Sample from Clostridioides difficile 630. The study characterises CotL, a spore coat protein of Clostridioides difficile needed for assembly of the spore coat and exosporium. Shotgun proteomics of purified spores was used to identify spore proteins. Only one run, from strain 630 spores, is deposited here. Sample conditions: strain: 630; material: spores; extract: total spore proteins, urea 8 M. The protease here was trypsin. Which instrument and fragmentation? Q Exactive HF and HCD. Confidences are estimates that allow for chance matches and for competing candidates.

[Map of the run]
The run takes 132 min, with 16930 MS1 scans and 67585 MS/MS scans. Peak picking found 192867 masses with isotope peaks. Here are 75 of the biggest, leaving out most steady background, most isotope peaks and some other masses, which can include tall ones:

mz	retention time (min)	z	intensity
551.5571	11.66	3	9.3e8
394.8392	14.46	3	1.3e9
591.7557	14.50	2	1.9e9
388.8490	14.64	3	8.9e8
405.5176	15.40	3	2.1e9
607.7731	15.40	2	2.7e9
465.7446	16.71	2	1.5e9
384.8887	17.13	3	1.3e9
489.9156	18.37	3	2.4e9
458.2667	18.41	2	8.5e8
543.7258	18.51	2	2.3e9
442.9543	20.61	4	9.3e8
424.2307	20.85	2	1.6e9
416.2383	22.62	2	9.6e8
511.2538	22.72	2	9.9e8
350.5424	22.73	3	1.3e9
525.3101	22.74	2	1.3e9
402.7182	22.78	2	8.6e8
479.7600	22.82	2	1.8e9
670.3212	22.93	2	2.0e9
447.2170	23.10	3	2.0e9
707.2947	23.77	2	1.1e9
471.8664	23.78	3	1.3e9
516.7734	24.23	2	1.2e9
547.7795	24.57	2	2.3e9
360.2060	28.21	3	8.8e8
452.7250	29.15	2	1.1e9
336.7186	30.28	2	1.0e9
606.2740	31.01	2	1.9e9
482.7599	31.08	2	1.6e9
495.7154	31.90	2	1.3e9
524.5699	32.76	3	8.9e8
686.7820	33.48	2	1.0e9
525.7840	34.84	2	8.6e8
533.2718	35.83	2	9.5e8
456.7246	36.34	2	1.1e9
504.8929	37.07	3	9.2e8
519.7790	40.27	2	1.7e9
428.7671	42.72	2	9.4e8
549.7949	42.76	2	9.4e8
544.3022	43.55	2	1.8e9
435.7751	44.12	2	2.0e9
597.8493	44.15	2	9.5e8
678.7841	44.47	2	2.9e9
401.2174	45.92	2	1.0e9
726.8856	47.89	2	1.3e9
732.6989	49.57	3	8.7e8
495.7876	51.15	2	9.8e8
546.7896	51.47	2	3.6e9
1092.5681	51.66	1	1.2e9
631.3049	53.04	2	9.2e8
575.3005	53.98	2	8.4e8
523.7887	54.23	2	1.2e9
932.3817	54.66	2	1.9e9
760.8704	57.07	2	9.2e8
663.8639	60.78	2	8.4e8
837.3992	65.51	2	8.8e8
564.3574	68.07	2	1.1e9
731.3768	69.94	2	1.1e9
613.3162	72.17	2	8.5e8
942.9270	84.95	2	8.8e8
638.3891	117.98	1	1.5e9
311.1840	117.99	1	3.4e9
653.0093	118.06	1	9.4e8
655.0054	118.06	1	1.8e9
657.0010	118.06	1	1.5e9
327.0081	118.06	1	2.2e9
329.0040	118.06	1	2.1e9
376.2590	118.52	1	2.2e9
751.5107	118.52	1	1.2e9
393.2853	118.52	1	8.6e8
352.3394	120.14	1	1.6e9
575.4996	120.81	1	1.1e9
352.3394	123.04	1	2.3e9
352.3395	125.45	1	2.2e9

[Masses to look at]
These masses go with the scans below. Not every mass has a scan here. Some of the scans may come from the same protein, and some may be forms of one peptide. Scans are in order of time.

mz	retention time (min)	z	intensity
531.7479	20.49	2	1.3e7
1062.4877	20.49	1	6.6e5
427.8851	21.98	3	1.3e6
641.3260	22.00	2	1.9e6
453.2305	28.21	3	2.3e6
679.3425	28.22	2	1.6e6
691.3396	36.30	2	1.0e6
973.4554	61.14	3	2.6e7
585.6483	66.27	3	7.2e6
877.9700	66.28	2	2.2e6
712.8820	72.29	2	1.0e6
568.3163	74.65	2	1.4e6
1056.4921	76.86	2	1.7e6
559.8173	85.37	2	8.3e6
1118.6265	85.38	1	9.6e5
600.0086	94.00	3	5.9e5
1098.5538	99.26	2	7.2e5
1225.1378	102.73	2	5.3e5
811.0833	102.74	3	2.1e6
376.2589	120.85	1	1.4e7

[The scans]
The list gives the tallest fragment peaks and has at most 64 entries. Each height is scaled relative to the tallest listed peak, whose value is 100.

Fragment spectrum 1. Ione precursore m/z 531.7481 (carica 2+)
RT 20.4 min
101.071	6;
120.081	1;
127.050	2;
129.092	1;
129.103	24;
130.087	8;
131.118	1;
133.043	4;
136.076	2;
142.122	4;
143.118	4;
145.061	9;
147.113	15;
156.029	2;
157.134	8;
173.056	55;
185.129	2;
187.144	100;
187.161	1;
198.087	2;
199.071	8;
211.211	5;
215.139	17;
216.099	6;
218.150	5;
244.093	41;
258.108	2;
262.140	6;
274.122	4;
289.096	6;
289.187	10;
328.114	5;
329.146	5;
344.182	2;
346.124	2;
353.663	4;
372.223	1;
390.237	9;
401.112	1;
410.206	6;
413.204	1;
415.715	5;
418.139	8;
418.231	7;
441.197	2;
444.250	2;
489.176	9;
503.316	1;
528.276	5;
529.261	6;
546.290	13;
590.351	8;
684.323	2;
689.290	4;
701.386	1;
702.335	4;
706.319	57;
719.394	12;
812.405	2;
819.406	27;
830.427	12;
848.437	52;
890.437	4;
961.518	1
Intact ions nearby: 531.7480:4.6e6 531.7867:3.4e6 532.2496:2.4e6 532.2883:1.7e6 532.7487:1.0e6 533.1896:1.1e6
Peak assignments:
101.071	immonium Q
129.103	y1-H2O+
130.087	y1-NH3+
133.043	immonium C(cam)
145.061	a2+
147.113	y1+
157.134	internal AL-CO
173.056	b2+
185.129	internal AL
216.099	a3+
218.150	y2+
244.093	b3+
258.108	internal QE
274.122	internal LC(cam)
289.096	internal C(cam)Q
289.187	y3+
329.146	internal QEA
353.663	y6++
410.206	y7++
418.139	internal C(cam)QE
418.231	y4+
489.176	internal C(cam)QEA
528.276	y5-H2O+
529.261	y5-NH3+
546.290	y5+
689.290	y6-NH3+
706.319	y6+
819.406	y7+
890.437	y8+
Sequences that fit:
1. DGALC(cam)QEAAK [high]
From: Dihydroorotate dehydrogenase B (NAD(+)), catalytic subunit (pyrD2, Q181U4)
Likely also present: TIEESIKDK [z=2] - b2+ 215.139, y2+ 262.140, b3+ 344.182, y3+ 390.237, y4+ 503.316, y5+ 590.351, y6+ 719.394, y7+ 848.437, y8+ 961.518

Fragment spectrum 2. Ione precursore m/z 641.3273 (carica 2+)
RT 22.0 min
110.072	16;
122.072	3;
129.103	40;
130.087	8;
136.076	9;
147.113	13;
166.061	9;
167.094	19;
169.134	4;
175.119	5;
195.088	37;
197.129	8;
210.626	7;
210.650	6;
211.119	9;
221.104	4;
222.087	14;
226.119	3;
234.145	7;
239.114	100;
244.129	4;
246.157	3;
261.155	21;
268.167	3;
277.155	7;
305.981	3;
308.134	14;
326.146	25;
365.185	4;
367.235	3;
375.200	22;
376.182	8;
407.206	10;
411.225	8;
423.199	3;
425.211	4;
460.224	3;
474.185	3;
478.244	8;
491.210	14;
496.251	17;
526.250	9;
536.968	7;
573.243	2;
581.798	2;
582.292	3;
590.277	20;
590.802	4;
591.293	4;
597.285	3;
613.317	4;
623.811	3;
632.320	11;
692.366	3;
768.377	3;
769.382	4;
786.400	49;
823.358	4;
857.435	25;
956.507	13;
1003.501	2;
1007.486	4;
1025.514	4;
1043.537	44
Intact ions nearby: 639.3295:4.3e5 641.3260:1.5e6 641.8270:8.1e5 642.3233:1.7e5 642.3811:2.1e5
Peak assignments:
110.072	immonium H
129.103	y1-H2O+
130.087	y1-NH3+
147.113	y1+
169.134	internal PV-CO
197.129	internal PV
211.119	a2+
221.104	b2-H2O+
239.114	b2+
244.129	y2-NH3+
261.155	y2+
268.167	internal VAP
308.134	b3-H2O+
326.146	b3+
367.235	internal VAPV
376.182	y3+
407.206	b4-H2O+
411.225	internal PVVD
425.211	b4+
474.185	y4-NH3+
478.244	b5-H2O+
491.210	y4+
496.251	b5+
526.250	internal PVVDD
581.798	y11-H2O++
582.292	y11-NH3++
590.277	y5+
590.802	y11++
632.320	precursor-H2O++
692.366	b7+
786.400	y7+
857.435	y8+
956.507	y9+
1043.537	y10+
Sequences that fit:
1. THSVAPVVDDNK [high]
From: Dihydroorotate dehydrogenase B (NAD(+)), catalytic subunit (pyrD2, Q181U4)

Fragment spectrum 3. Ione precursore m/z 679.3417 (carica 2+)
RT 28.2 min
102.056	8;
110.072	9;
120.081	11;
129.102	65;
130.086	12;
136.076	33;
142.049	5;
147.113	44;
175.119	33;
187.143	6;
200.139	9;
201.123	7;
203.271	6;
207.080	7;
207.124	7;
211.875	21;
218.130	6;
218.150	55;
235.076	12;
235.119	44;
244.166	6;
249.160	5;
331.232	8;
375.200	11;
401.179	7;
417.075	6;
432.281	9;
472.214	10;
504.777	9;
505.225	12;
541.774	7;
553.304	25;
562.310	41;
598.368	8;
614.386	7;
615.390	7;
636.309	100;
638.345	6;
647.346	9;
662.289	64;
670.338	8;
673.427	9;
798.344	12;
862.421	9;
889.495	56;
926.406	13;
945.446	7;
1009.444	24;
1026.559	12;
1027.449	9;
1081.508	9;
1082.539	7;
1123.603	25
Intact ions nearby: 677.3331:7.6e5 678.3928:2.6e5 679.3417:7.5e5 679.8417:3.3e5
Peak assignments:
110.072	immonium H
129.102	y1-H2O+
130.086	y1-NH3+
147.113	y1+
200.139	y2-H2O+
201.123	y2-NH3+
207.080	a2+
207.124	internal PH-CO
218.150	y2+
235.076	b2+
235.119	internal PH
331.232	y3+
432.281	y4+
504.777	y9-H2O++
505.225	b9-H2O++
553.304	y10-H2O++
562.310	y10++
647.346	precursor-CH4SO++
670.338	precursor-H2O++
673.427	y6+
798.344	b7+
889.495	y8+
926.406	b8+
1009.444	b9-H2O+
1026.559	y9+
1027.449	b9+
1123.603	y10+
Sequences that fit:
1. M(ox)SPHTDIQTIAK [high]
From: Dihydroorotate dehydrogenase B (NAD(+)), catalytic subunit (pyrD2, Q181U4)

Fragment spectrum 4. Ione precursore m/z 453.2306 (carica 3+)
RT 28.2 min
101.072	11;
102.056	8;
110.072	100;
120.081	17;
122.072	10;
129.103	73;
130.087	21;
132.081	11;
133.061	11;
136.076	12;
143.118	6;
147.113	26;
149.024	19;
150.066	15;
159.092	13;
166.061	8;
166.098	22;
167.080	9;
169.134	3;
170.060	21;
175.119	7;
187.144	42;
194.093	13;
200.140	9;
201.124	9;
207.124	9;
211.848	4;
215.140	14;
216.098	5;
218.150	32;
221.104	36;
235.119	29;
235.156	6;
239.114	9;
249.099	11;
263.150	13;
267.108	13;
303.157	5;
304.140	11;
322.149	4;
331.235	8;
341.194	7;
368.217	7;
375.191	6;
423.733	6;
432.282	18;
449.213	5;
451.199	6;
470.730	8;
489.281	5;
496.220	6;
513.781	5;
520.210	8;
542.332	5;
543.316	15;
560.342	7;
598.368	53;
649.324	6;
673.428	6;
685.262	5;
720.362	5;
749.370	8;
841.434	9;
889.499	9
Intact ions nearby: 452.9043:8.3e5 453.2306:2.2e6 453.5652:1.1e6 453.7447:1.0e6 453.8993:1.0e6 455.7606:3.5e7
The same neutral mass as scan 3, in a different charge state and at about the same time. Shared peaks include that scan's y1+, y2+, y3+, y4+, y6+ and y8+.
Peak assignments:
101.072	immonium Q
110.072	immonium H
129.103	y1-H2O+
130.087	y1-NH3+
147.113	y1+
200.140	y2-H2O+
201.124	y2-NH3+
218.150	y2+
304.140	internal SPH-H2O
322.149	internal SPH
331.235	y3+
432.282	y4+
513.781	y9++
542.332	y5-H2O+
543.316	y5-NH3+
560.342	y5+
673.428	y6+
685.262	b6+
889.499	y8+
Sequences that fit:
1. M(ox)SPHTDIQTIAK [high]
From: Dihydroorotate dehydrogenase B (NAD(+)), catalytic subunit (pyrD2, Q181U4)

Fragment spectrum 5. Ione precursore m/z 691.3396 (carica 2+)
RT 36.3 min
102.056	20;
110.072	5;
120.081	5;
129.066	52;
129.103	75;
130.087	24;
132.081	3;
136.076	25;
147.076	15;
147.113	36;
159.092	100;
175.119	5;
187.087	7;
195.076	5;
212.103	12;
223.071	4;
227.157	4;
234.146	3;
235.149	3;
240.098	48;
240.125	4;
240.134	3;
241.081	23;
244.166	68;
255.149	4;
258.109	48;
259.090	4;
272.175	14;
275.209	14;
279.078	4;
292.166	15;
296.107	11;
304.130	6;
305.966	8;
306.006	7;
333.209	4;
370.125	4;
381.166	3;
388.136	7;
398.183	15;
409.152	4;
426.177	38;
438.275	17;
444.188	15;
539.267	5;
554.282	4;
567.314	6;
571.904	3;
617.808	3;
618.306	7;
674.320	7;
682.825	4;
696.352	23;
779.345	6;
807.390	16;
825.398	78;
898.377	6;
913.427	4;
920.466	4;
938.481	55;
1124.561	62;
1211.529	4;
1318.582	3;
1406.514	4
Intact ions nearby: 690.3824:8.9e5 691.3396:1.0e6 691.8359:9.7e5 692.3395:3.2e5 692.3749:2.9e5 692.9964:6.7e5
Peak assignments:
102.056	a1+
129.103	y1-H2O+
130.087	y1-NH3+
136.076	immonium Y
147.113	y1+
159.092	immonium W
240.098	b2-H2O+
241.081	b2-NH3+
258.109	b2+
275.209	y2+
292.166	internal YK
370.125	internal EEE-H2O
388.136	internal EEE
426.177	b3-H2O+
438.275	y3+
444.188	b3+
539.267	b4-H2O+
567.314	y4+
617.808	y9-H2O++
618.306	y9-NH3++
682.825	precursor-NH3++
696.352	y5+
807.390	y6-H2O+
825.398	y6+
920.466	y7-H2O+
938.481	y7+
1124.561	y8+
Sequences that fit:
1. EQWIEEEYKK [fairly high]
From: Dihydroorotate dehydrogenase B (NAD(+)), catalytic subunit (pyrD2, Q181U4)

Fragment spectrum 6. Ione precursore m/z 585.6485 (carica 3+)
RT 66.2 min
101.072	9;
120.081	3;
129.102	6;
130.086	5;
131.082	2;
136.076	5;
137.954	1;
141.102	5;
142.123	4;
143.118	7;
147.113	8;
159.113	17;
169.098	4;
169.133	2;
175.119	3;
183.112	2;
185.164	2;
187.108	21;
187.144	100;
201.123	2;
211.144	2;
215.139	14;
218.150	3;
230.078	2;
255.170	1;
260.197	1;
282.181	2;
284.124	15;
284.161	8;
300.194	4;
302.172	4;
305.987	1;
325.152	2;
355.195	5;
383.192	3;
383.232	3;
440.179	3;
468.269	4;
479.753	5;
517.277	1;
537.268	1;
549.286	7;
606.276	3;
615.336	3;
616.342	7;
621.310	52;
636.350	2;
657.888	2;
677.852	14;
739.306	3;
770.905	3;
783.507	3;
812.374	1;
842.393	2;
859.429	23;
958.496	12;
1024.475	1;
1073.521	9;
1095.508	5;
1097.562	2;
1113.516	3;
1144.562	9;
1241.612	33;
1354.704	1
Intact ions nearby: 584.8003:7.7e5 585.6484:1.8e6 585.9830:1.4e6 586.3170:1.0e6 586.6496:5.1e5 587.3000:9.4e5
Peak assignments:
129.102	y1-H2O+
130.086	y1-NH3+
141.102	internal PA-CO
147.113	y1+
159.113	internal SV-CO
169.098	internal PA
187.108	internal SV
187.144	a2+
201.123	y2-NH3+
211.144	internal LP
215.139	b2+
218.150	y2+
282.181	internal LPA
284.124	internal PAD
284.161	b3-H2O+
300.194	internal ISV
302.172	b3+
383.192	internal PADV
383.232	b4-H2O+
479.753	y8++
537.268	y9++
606.276	y5+
621.310	y11++
636.350	internal PADVPR
677.852	y12++
770.905	y14++
842.393	y7-NH3+
859.429	y7+
958.496	y8+
1073.521	y9+
1144.562	y10+
1241.612	y11+
1354.704	y12+
Sequences that fit:
1. TISVLPADVPRPC(cam)MAK [high]
From: Dihydroorotate dehydrogenase B (NAD(+)), catalytic subunit (pyrD2, Q181U4)

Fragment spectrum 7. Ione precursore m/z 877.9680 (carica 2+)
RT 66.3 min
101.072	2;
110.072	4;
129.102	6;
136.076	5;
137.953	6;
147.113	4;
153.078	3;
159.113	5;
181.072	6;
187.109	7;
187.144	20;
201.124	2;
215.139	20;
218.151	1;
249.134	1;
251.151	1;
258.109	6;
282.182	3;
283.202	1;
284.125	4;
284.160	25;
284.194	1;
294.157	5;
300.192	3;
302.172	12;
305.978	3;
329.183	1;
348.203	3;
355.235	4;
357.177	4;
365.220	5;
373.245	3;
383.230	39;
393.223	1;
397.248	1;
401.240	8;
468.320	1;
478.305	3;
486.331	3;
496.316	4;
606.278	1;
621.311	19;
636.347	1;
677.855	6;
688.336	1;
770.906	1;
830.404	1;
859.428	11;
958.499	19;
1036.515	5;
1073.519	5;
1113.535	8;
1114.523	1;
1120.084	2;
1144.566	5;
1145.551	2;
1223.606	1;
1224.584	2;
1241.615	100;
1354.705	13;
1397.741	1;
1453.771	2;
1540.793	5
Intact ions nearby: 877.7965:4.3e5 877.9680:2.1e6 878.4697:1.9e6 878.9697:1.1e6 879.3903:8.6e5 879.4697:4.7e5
Same neutral mass as scan 6, in a different charge state and at about the same time. Shared peaks include scan 6's y8+, y9+, y10+, y11+, y11++, y12+, y12++ and y14++.
Peak assignments:
129.102	y1-H2O+
147.113	y1+
159.113	internal SV-CO
187.109	internal SV
187.144	a2+
201.124	y2-NH3+
215.139	b2+
218.151	y2+
282.182	internal LPA
284.125	internal PAD
284.160	b3-H2O+
300.192	internal ISV
302.172	b3+
373.245	a4+
383.230	b4-H2O+
397.248	internal SVLP
401.240	b4+
496.316	b5-H2O+
606.278	y5+
621.311	y11++
636.347	internal PADVPR
677.855	y12++
770.906	y14++
859.428	y7+
958.499	y8+
1073.519	y9+
1144.566	y10+
1223.606	y11-H2O+
1224.584	y11-NH3+
1241.615	y11+
1354.705	y12+
1453.771	y13+
1540.793	y14+
Sequences that fit:
1. TISVLPADVPRPC(cam)MAK [high]
From: Dihydroorotate dehydrogenase B (NAD(+)), catalytic subunit (pyrD2, Q181U4)

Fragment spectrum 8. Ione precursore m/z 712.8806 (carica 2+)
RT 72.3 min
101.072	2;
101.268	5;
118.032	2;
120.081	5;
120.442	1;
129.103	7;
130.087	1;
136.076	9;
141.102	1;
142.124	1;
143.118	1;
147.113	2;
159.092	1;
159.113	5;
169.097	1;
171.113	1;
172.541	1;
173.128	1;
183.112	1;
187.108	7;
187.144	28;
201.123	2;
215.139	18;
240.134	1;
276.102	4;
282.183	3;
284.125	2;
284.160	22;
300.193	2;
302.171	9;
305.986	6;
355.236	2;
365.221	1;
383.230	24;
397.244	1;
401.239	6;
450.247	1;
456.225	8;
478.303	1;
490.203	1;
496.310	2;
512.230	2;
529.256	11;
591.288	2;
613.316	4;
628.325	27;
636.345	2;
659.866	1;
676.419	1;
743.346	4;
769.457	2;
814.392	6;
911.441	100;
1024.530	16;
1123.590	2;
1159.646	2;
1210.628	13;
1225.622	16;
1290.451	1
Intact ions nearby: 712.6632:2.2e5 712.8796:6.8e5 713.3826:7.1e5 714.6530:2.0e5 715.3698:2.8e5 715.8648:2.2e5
Relative to scan 7, this peptide measures about 330.17 Da lighter. Shared peaks include that scan's b2+, b3+ and b4+. Moved by the same mass: that scan's y5+ to 276.102 (y2+ here), y7+ to 529.256 (y4+ here), y8+ to 628.325 (y5+ here), y9+ to 743.346 (y6+ here), y10+ to 814.392 (y7+ here).
Peak assignments:
141.102	internal PA-CO
159.113	internal SV-CO
169.097	internal PA
173.128	internal IS-CO
183.112	internal IS-H2O
187.108	internal SV
187.144	a2+
201.123	internal IS
215.139	b2+
276.102	y2+
282.183	internal LPA
284.125	internal PAD
284.160	b3-H2O+
300.193	internal ISV
302.171	b3+
383.230	b4-H2O+
397.244	internal SVLP
401.239	b4+
456.225	y8++
496.310	b5-H2O+
512.230	y4-NH3+
529.256	y4+
628.325	y5+
636.345	internal PADVPR
743.346	y6+
814.392	y7+
911.441	y8+
1024.530	y9+
1123.590	y10+
1210.628	y11+
Sequences that fit:
1. TISVLPADVPRPC(cam) [high]
From: Dihydroorotate dehydrogenase B (NAD(+)), catalytic subunit (pyrD2, Q181U4)

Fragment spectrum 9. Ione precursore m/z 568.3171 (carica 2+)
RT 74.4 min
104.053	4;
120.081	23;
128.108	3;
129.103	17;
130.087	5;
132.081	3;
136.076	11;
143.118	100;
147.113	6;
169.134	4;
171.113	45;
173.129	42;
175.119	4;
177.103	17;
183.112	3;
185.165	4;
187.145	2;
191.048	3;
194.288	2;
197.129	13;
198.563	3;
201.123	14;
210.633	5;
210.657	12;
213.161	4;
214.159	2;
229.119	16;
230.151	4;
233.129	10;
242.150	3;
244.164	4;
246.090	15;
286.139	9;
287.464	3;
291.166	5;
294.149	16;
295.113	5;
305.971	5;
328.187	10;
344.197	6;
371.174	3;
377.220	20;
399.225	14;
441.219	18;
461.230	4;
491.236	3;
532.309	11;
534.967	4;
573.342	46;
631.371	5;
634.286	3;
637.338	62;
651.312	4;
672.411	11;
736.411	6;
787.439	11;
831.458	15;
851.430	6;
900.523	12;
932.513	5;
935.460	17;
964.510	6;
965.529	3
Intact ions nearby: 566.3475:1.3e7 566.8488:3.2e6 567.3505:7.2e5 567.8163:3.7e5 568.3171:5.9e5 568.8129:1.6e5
Peak assignments:
104.053	immonium M
120.081	immonium F
129.103	y1-H2O+
130.087	y1-NH3+
143.118	a2+
147.113	y1+
169.134	internal VP-CO
171.113	b2+
185.165	internal VL-CO
197.129	internal VP
201.123	internal LD-CO
213.161	internal VL
229.119	internal LD
230.151	y2-CH4SO+
294.149	y2+
295.113	internal FM(ox)
328.187	internal VLD
344.197	internal PVF
377.220	y3-CH4SO+
399.225	b4+
441.219	y3+
491.236	internal PVFM(ox)
573.342	y5-CH4SO+
637.338	y5+
672.411	y6-CH4SO+
736.411	y6+
787.439	y7-CH4SO+
851.430	y7+
900.523	y8-CH4SO+
964.510	y8+
Sequences that fit:
1. AVLDVPVFM(ox)K isolated at M+1 [high]
From: Dihydroorotate dehydrogenase B (NAD(+)), catalytic subunit (pyrD2, Q181U4)

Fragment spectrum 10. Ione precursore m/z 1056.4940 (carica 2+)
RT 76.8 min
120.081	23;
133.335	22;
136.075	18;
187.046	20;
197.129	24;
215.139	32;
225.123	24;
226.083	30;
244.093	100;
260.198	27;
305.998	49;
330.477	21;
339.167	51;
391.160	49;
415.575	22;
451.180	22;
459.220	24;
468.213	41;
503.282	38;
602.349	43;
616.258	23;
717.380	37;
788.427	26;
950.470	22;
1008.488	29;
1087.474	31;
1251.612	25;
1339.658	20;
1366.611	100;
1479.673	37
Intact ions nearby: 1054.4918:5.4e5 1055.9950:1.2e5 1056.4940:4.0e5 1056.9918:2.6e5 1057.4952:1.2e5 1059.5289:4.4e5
Peak assignments:
120.081	immonium F
136.075	immonium Y
215.139	a2+
225.123	b2-H2O+
226.083	internal NE-H2O
244.093	internal NE
260.198	y2+
339.167	b3-H2O+
391.160	internal NEF
468.213	b4-H2O+
503.282	y4+
602.349	y5+
616.258	b5-NH3+
717.380	y6+
788.427	y7+
1008.488	y9+
1087.474	b9-NH3+
1366.611	y12+
1479.673	y13+
Sequences that fit:
1. ELNEFLDENGYADVNEIK [fairly high]
From: Dihydroorotate dehydrogenase B (NAD(+)), catalytic subunit (pyrD2, Q181U4)

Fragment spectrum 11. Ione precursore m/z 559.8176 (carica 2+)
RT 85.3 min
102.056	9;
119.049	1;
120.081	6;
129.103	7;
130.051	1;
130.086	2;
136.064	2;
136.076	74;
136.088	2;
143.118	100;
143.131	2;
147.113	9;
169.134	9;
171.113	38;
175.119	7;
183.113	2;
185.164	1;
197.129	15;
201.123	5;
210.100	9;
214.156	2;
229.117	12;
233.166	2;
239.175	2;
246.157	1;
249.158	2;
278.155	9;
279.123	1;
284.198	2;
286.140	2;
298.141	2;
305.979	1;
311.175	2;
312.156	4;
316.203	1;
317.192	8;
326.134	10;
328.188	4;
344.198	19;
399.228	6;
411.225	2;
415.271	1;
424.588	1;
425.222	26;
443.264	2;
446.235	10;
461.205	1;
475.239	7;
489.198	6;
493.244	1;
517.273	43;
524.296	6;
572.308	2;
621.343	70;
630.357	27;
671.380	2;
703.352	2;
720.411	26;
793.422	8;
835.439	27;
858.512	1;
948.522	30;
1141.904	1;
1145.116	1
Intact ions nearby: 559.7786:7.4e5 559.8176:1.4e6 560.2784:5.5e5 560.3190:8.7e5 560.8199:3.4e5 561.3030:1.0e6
Peak assignments:
120.081	immonium F
129.103	y1-H2O+
130.086	y1-NH3+
143.118	a2+
147.113	y1+
169.134	internal VP-CO
171.113	b2+
197.129	internal VP
201.123	internal LD-CO
229.117	internal LD
278.155	y2+
284.198	b3+
311.175	y5++
312.156	internal DVP
328.188	internal VLD
344.198	internal PVF
399.228	b4+
411.225	internal DVPV
425.222	y3+
443.264	internal VPVF
475.239	internal PVFM
621.343	y5+
720.411	y6+
835.439	y7+
948.522	y8+
Sequences that fit:
1. AVLDVPVFMK [high]
From: Dihydroorotate dehydrogenase B (NAD(+)), catalytic subunit (pyrD2, Q181U4)

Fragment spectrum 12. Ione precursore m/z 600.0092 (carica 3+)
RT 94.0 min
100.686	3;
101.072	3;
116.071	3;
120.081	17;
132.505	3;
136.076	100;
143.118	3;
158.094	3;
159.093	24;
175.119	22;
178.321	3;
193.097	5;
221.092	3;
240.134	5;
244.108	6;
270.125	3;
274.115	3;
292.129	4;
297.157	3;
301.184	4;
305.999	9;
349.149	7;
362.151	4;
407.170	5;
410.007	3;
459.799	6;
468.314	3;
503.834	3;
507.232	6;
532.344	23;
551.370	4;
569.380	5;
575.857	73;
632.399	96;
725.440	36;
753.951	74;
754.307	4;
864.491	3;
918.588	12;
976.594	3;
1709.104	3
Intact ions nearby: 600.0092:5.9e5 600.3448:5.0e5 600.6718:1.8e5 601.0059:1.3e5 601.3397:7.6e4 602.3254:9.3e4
Peak assignments:
101.072	a2+
136.076	immonium Y
158.094	y1-NH3+
159.093	immonium W
175.119	y1+
193.097	internal GY-CO
221.092	internal GY
244.108	internal GW
274.115	b3-H2O+
292.129	b3+
349.149	b4+
407.170	internal YGW
459.799	y8-NH3++
468.314	y8++
503.834	y9++
532.344	y10++
569.380	y5+
575.857	y11++
632.399	y12++
725.440	y13++
753.951	y14++
918.588	y8-NH3+
Sequences that fit:
1. AGYGWLSGAPIRPLAIR [high]
From: Dihydroorotate dehydrogenase B (NAD(+)), catalytic subunit (pyrD2, Q181U4)

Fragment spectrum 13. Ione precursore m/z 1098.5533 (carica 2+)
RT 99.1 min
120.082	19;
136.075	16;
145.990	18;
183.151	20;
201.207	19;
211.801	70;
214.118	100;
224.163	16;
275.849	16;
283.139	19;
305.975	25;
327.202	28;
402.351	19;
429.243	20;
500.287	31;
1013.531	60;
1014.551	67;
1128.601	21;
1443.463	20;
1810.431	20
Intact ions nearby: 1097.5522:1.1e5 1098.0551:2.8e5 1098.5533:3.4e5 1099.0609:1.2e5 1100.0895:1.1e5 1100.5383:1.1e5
Peak assignments:
120.082	immonium F
136.075	immonium Y
214.118	b2+
283.139	internal AGPG
327.202	b3+
429.243	y5+
500.287	y6+
1013.531	y11+
Sequences that fit:
1. VNLYGMEFLNPIMTAAGPGAK isolated at M+2 [low]
2. VNLYGMEFLN(deam)PIMTAAGPGAK isolated at M+1 [very low]
The 1 Da shift has two readings: isotope or deamidation.
From: Dihydroorotate dehydrogenase B (NAD(+)), catalytic subunit (pyrD2, Q181U4)

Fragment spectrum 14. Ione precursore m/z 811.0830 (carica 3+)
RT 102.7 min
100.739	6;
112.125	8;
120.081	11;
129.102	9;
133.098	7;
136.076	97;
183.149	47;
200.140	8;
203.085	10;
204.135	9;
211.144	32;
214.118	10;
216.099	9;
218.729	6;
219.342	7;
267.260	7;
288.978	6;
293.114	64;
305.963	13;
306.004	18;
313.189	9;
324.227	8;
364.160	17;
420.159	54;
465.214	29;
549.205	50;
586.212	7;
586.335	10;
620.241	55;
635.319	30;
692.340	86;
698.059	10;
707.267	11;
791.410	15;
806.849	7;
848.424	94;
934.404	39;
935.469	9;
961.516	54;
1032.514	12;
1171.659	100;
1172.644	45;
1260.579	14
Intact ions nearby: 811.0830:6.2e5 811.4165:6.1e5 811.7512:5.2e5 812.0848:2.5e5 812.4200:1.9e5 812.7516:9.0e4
Peak assignments:
129.102	y1-H2O+
136.076	immonium Y
183.149	internal IP-CO
204.135	y2+
211.144	internal IP
214.118	internal VN
216.099	internal SQ
293.114	internal YE
313.189	internal VVN
324.227	internal IPI
364.160	y3+
420.159	b3+
465.214	y4+
549.205	b4+
586.335	y12++
620.241	b5+
635.319	y6+
692.340	y7+
707.267	b6+
791.410	y8+
848.424	y9+
934.404	b8+
961.516	y10+
1171.659	y12+
1260.579	b11+
Sequences that fit:
1. C(pyrocam)IYEASQVVNIPIIGVGGITC(cam)GK [medium]
From: Dihydroorotate dehydrogenase B (NAD(+)), catalytic subunit (pyrD2, Q181U4), if the peptide is right

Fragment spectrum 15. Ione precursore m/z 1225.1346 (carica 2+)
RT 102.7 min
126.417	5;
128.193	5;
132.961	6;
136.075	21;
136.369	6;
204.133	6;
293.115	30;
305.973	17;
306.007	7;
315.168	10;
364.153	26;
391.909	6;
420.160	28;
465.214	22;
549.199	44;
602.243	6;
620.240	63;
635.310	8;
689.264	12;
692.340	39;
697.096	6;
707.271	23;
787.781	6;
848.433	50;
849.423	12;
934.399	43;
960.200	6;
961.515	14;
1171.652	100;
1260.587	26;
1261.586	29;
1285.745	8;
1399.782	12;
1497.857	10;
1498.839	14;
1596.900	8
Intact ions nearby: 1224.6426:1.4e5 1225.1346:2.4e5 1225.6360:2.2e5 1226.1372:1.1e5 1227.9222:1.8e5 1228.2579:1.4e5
Peak assignments:
136.075	immonium Y
204.133	y2+
293.115	internal YE
315.168	internal SQV
364.153	internal YEA
465.214	y4+
635.310	y6+
692.340	y7+
848.433	y9+
934.399	b8-NH3+
961.515	y10+
1171.652	y12+
1260.587	b11-NH3+
1261.586	b11-NH3+ 13C
1497.857	y15+
1596.900	y16+
Sequences that fit:
1. C(cam)IYEASQVVNIPIIGVGGITC(cam)GK isolated at M+1 [medium]
2. C(cam)IYEASQVVN(deam)IPIIGVGGITC(cam)GK [very low]
The 1 Da shift has two readings: isotope or deamidation.
From: Dihydroorotate dehydrogenase B (NAD(+)), catalytic subunit (pyrD2, Q181U4)

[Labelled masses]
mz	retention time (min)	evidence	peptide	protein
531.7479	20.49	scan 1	DGALC(cam)QEAAK	pyrD2
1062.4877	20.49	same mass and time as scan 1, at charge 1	DGALC(cam)QEAAK	pyrD2
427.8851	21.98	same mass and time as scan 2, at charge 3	THSVAPVVDDNK	pyrD2
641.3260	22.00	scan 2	THSVAPVVDDNK	pyrD2
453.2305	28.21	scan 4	M(ox)SPHTDIQTIAK	pyrD2
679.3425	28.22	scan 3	M(ox)SPHTDIQTIAK	pyrD2
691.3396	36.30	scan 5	EQWIEEEYKK	pyrD2
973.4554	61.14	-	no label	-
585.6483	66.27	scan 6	TISVLPADVPRPC(cam)MAK	pyrD2
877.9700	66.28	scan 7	TISVLPADVPRPC(cam)MAK	pyrD2
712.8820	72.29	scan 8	TISVLPADVPRPC(cam)	pyrD2
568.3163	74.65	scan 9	AVLDVPVFM(ox)K isolated at M+1	pyrD2
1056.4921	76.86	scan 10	ELNEFLDENGYADVNEIK	pyrD2
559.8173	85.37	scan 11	AVLDVPVFMK	pyrD2
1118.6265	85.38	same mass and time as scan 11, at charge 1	AVLDVPVFMK	pyrD2
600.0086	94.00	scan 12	AGYGWLSGAPIRPLAIR	pyrD2
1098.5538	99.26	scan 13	VNLYGMEFLNPIMTAAGPGAK isolated at M+2 (uncertain)	pyrD2
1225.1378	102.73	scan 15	C(cam)IYEASQVVNIPIIGVGGITC(cam)GK isolated at M+1 (uncertain)	pyrD2
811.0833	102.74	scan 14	C(pyrocam)IYEASQVVNIPIIGVGGITC(cam)GK (uncertain)	pyrD2, if the peptide is right
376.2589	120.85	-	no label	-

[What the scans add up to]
- Scans 1, 2, 3, 4, 5, 6, 7, 8, 9, 10, 11, 12, 13 and 15: 11 peptides of Dihydroorotate dehydrogenase B (NAD(+)), catalytic subunit (pyrD2, Q181U4). These scans cover residues 6-36, 46-61, 78-87, 143-164, 199-238, 271-288 and 302-313 of its 369 residues. Scan 14 may belong here too.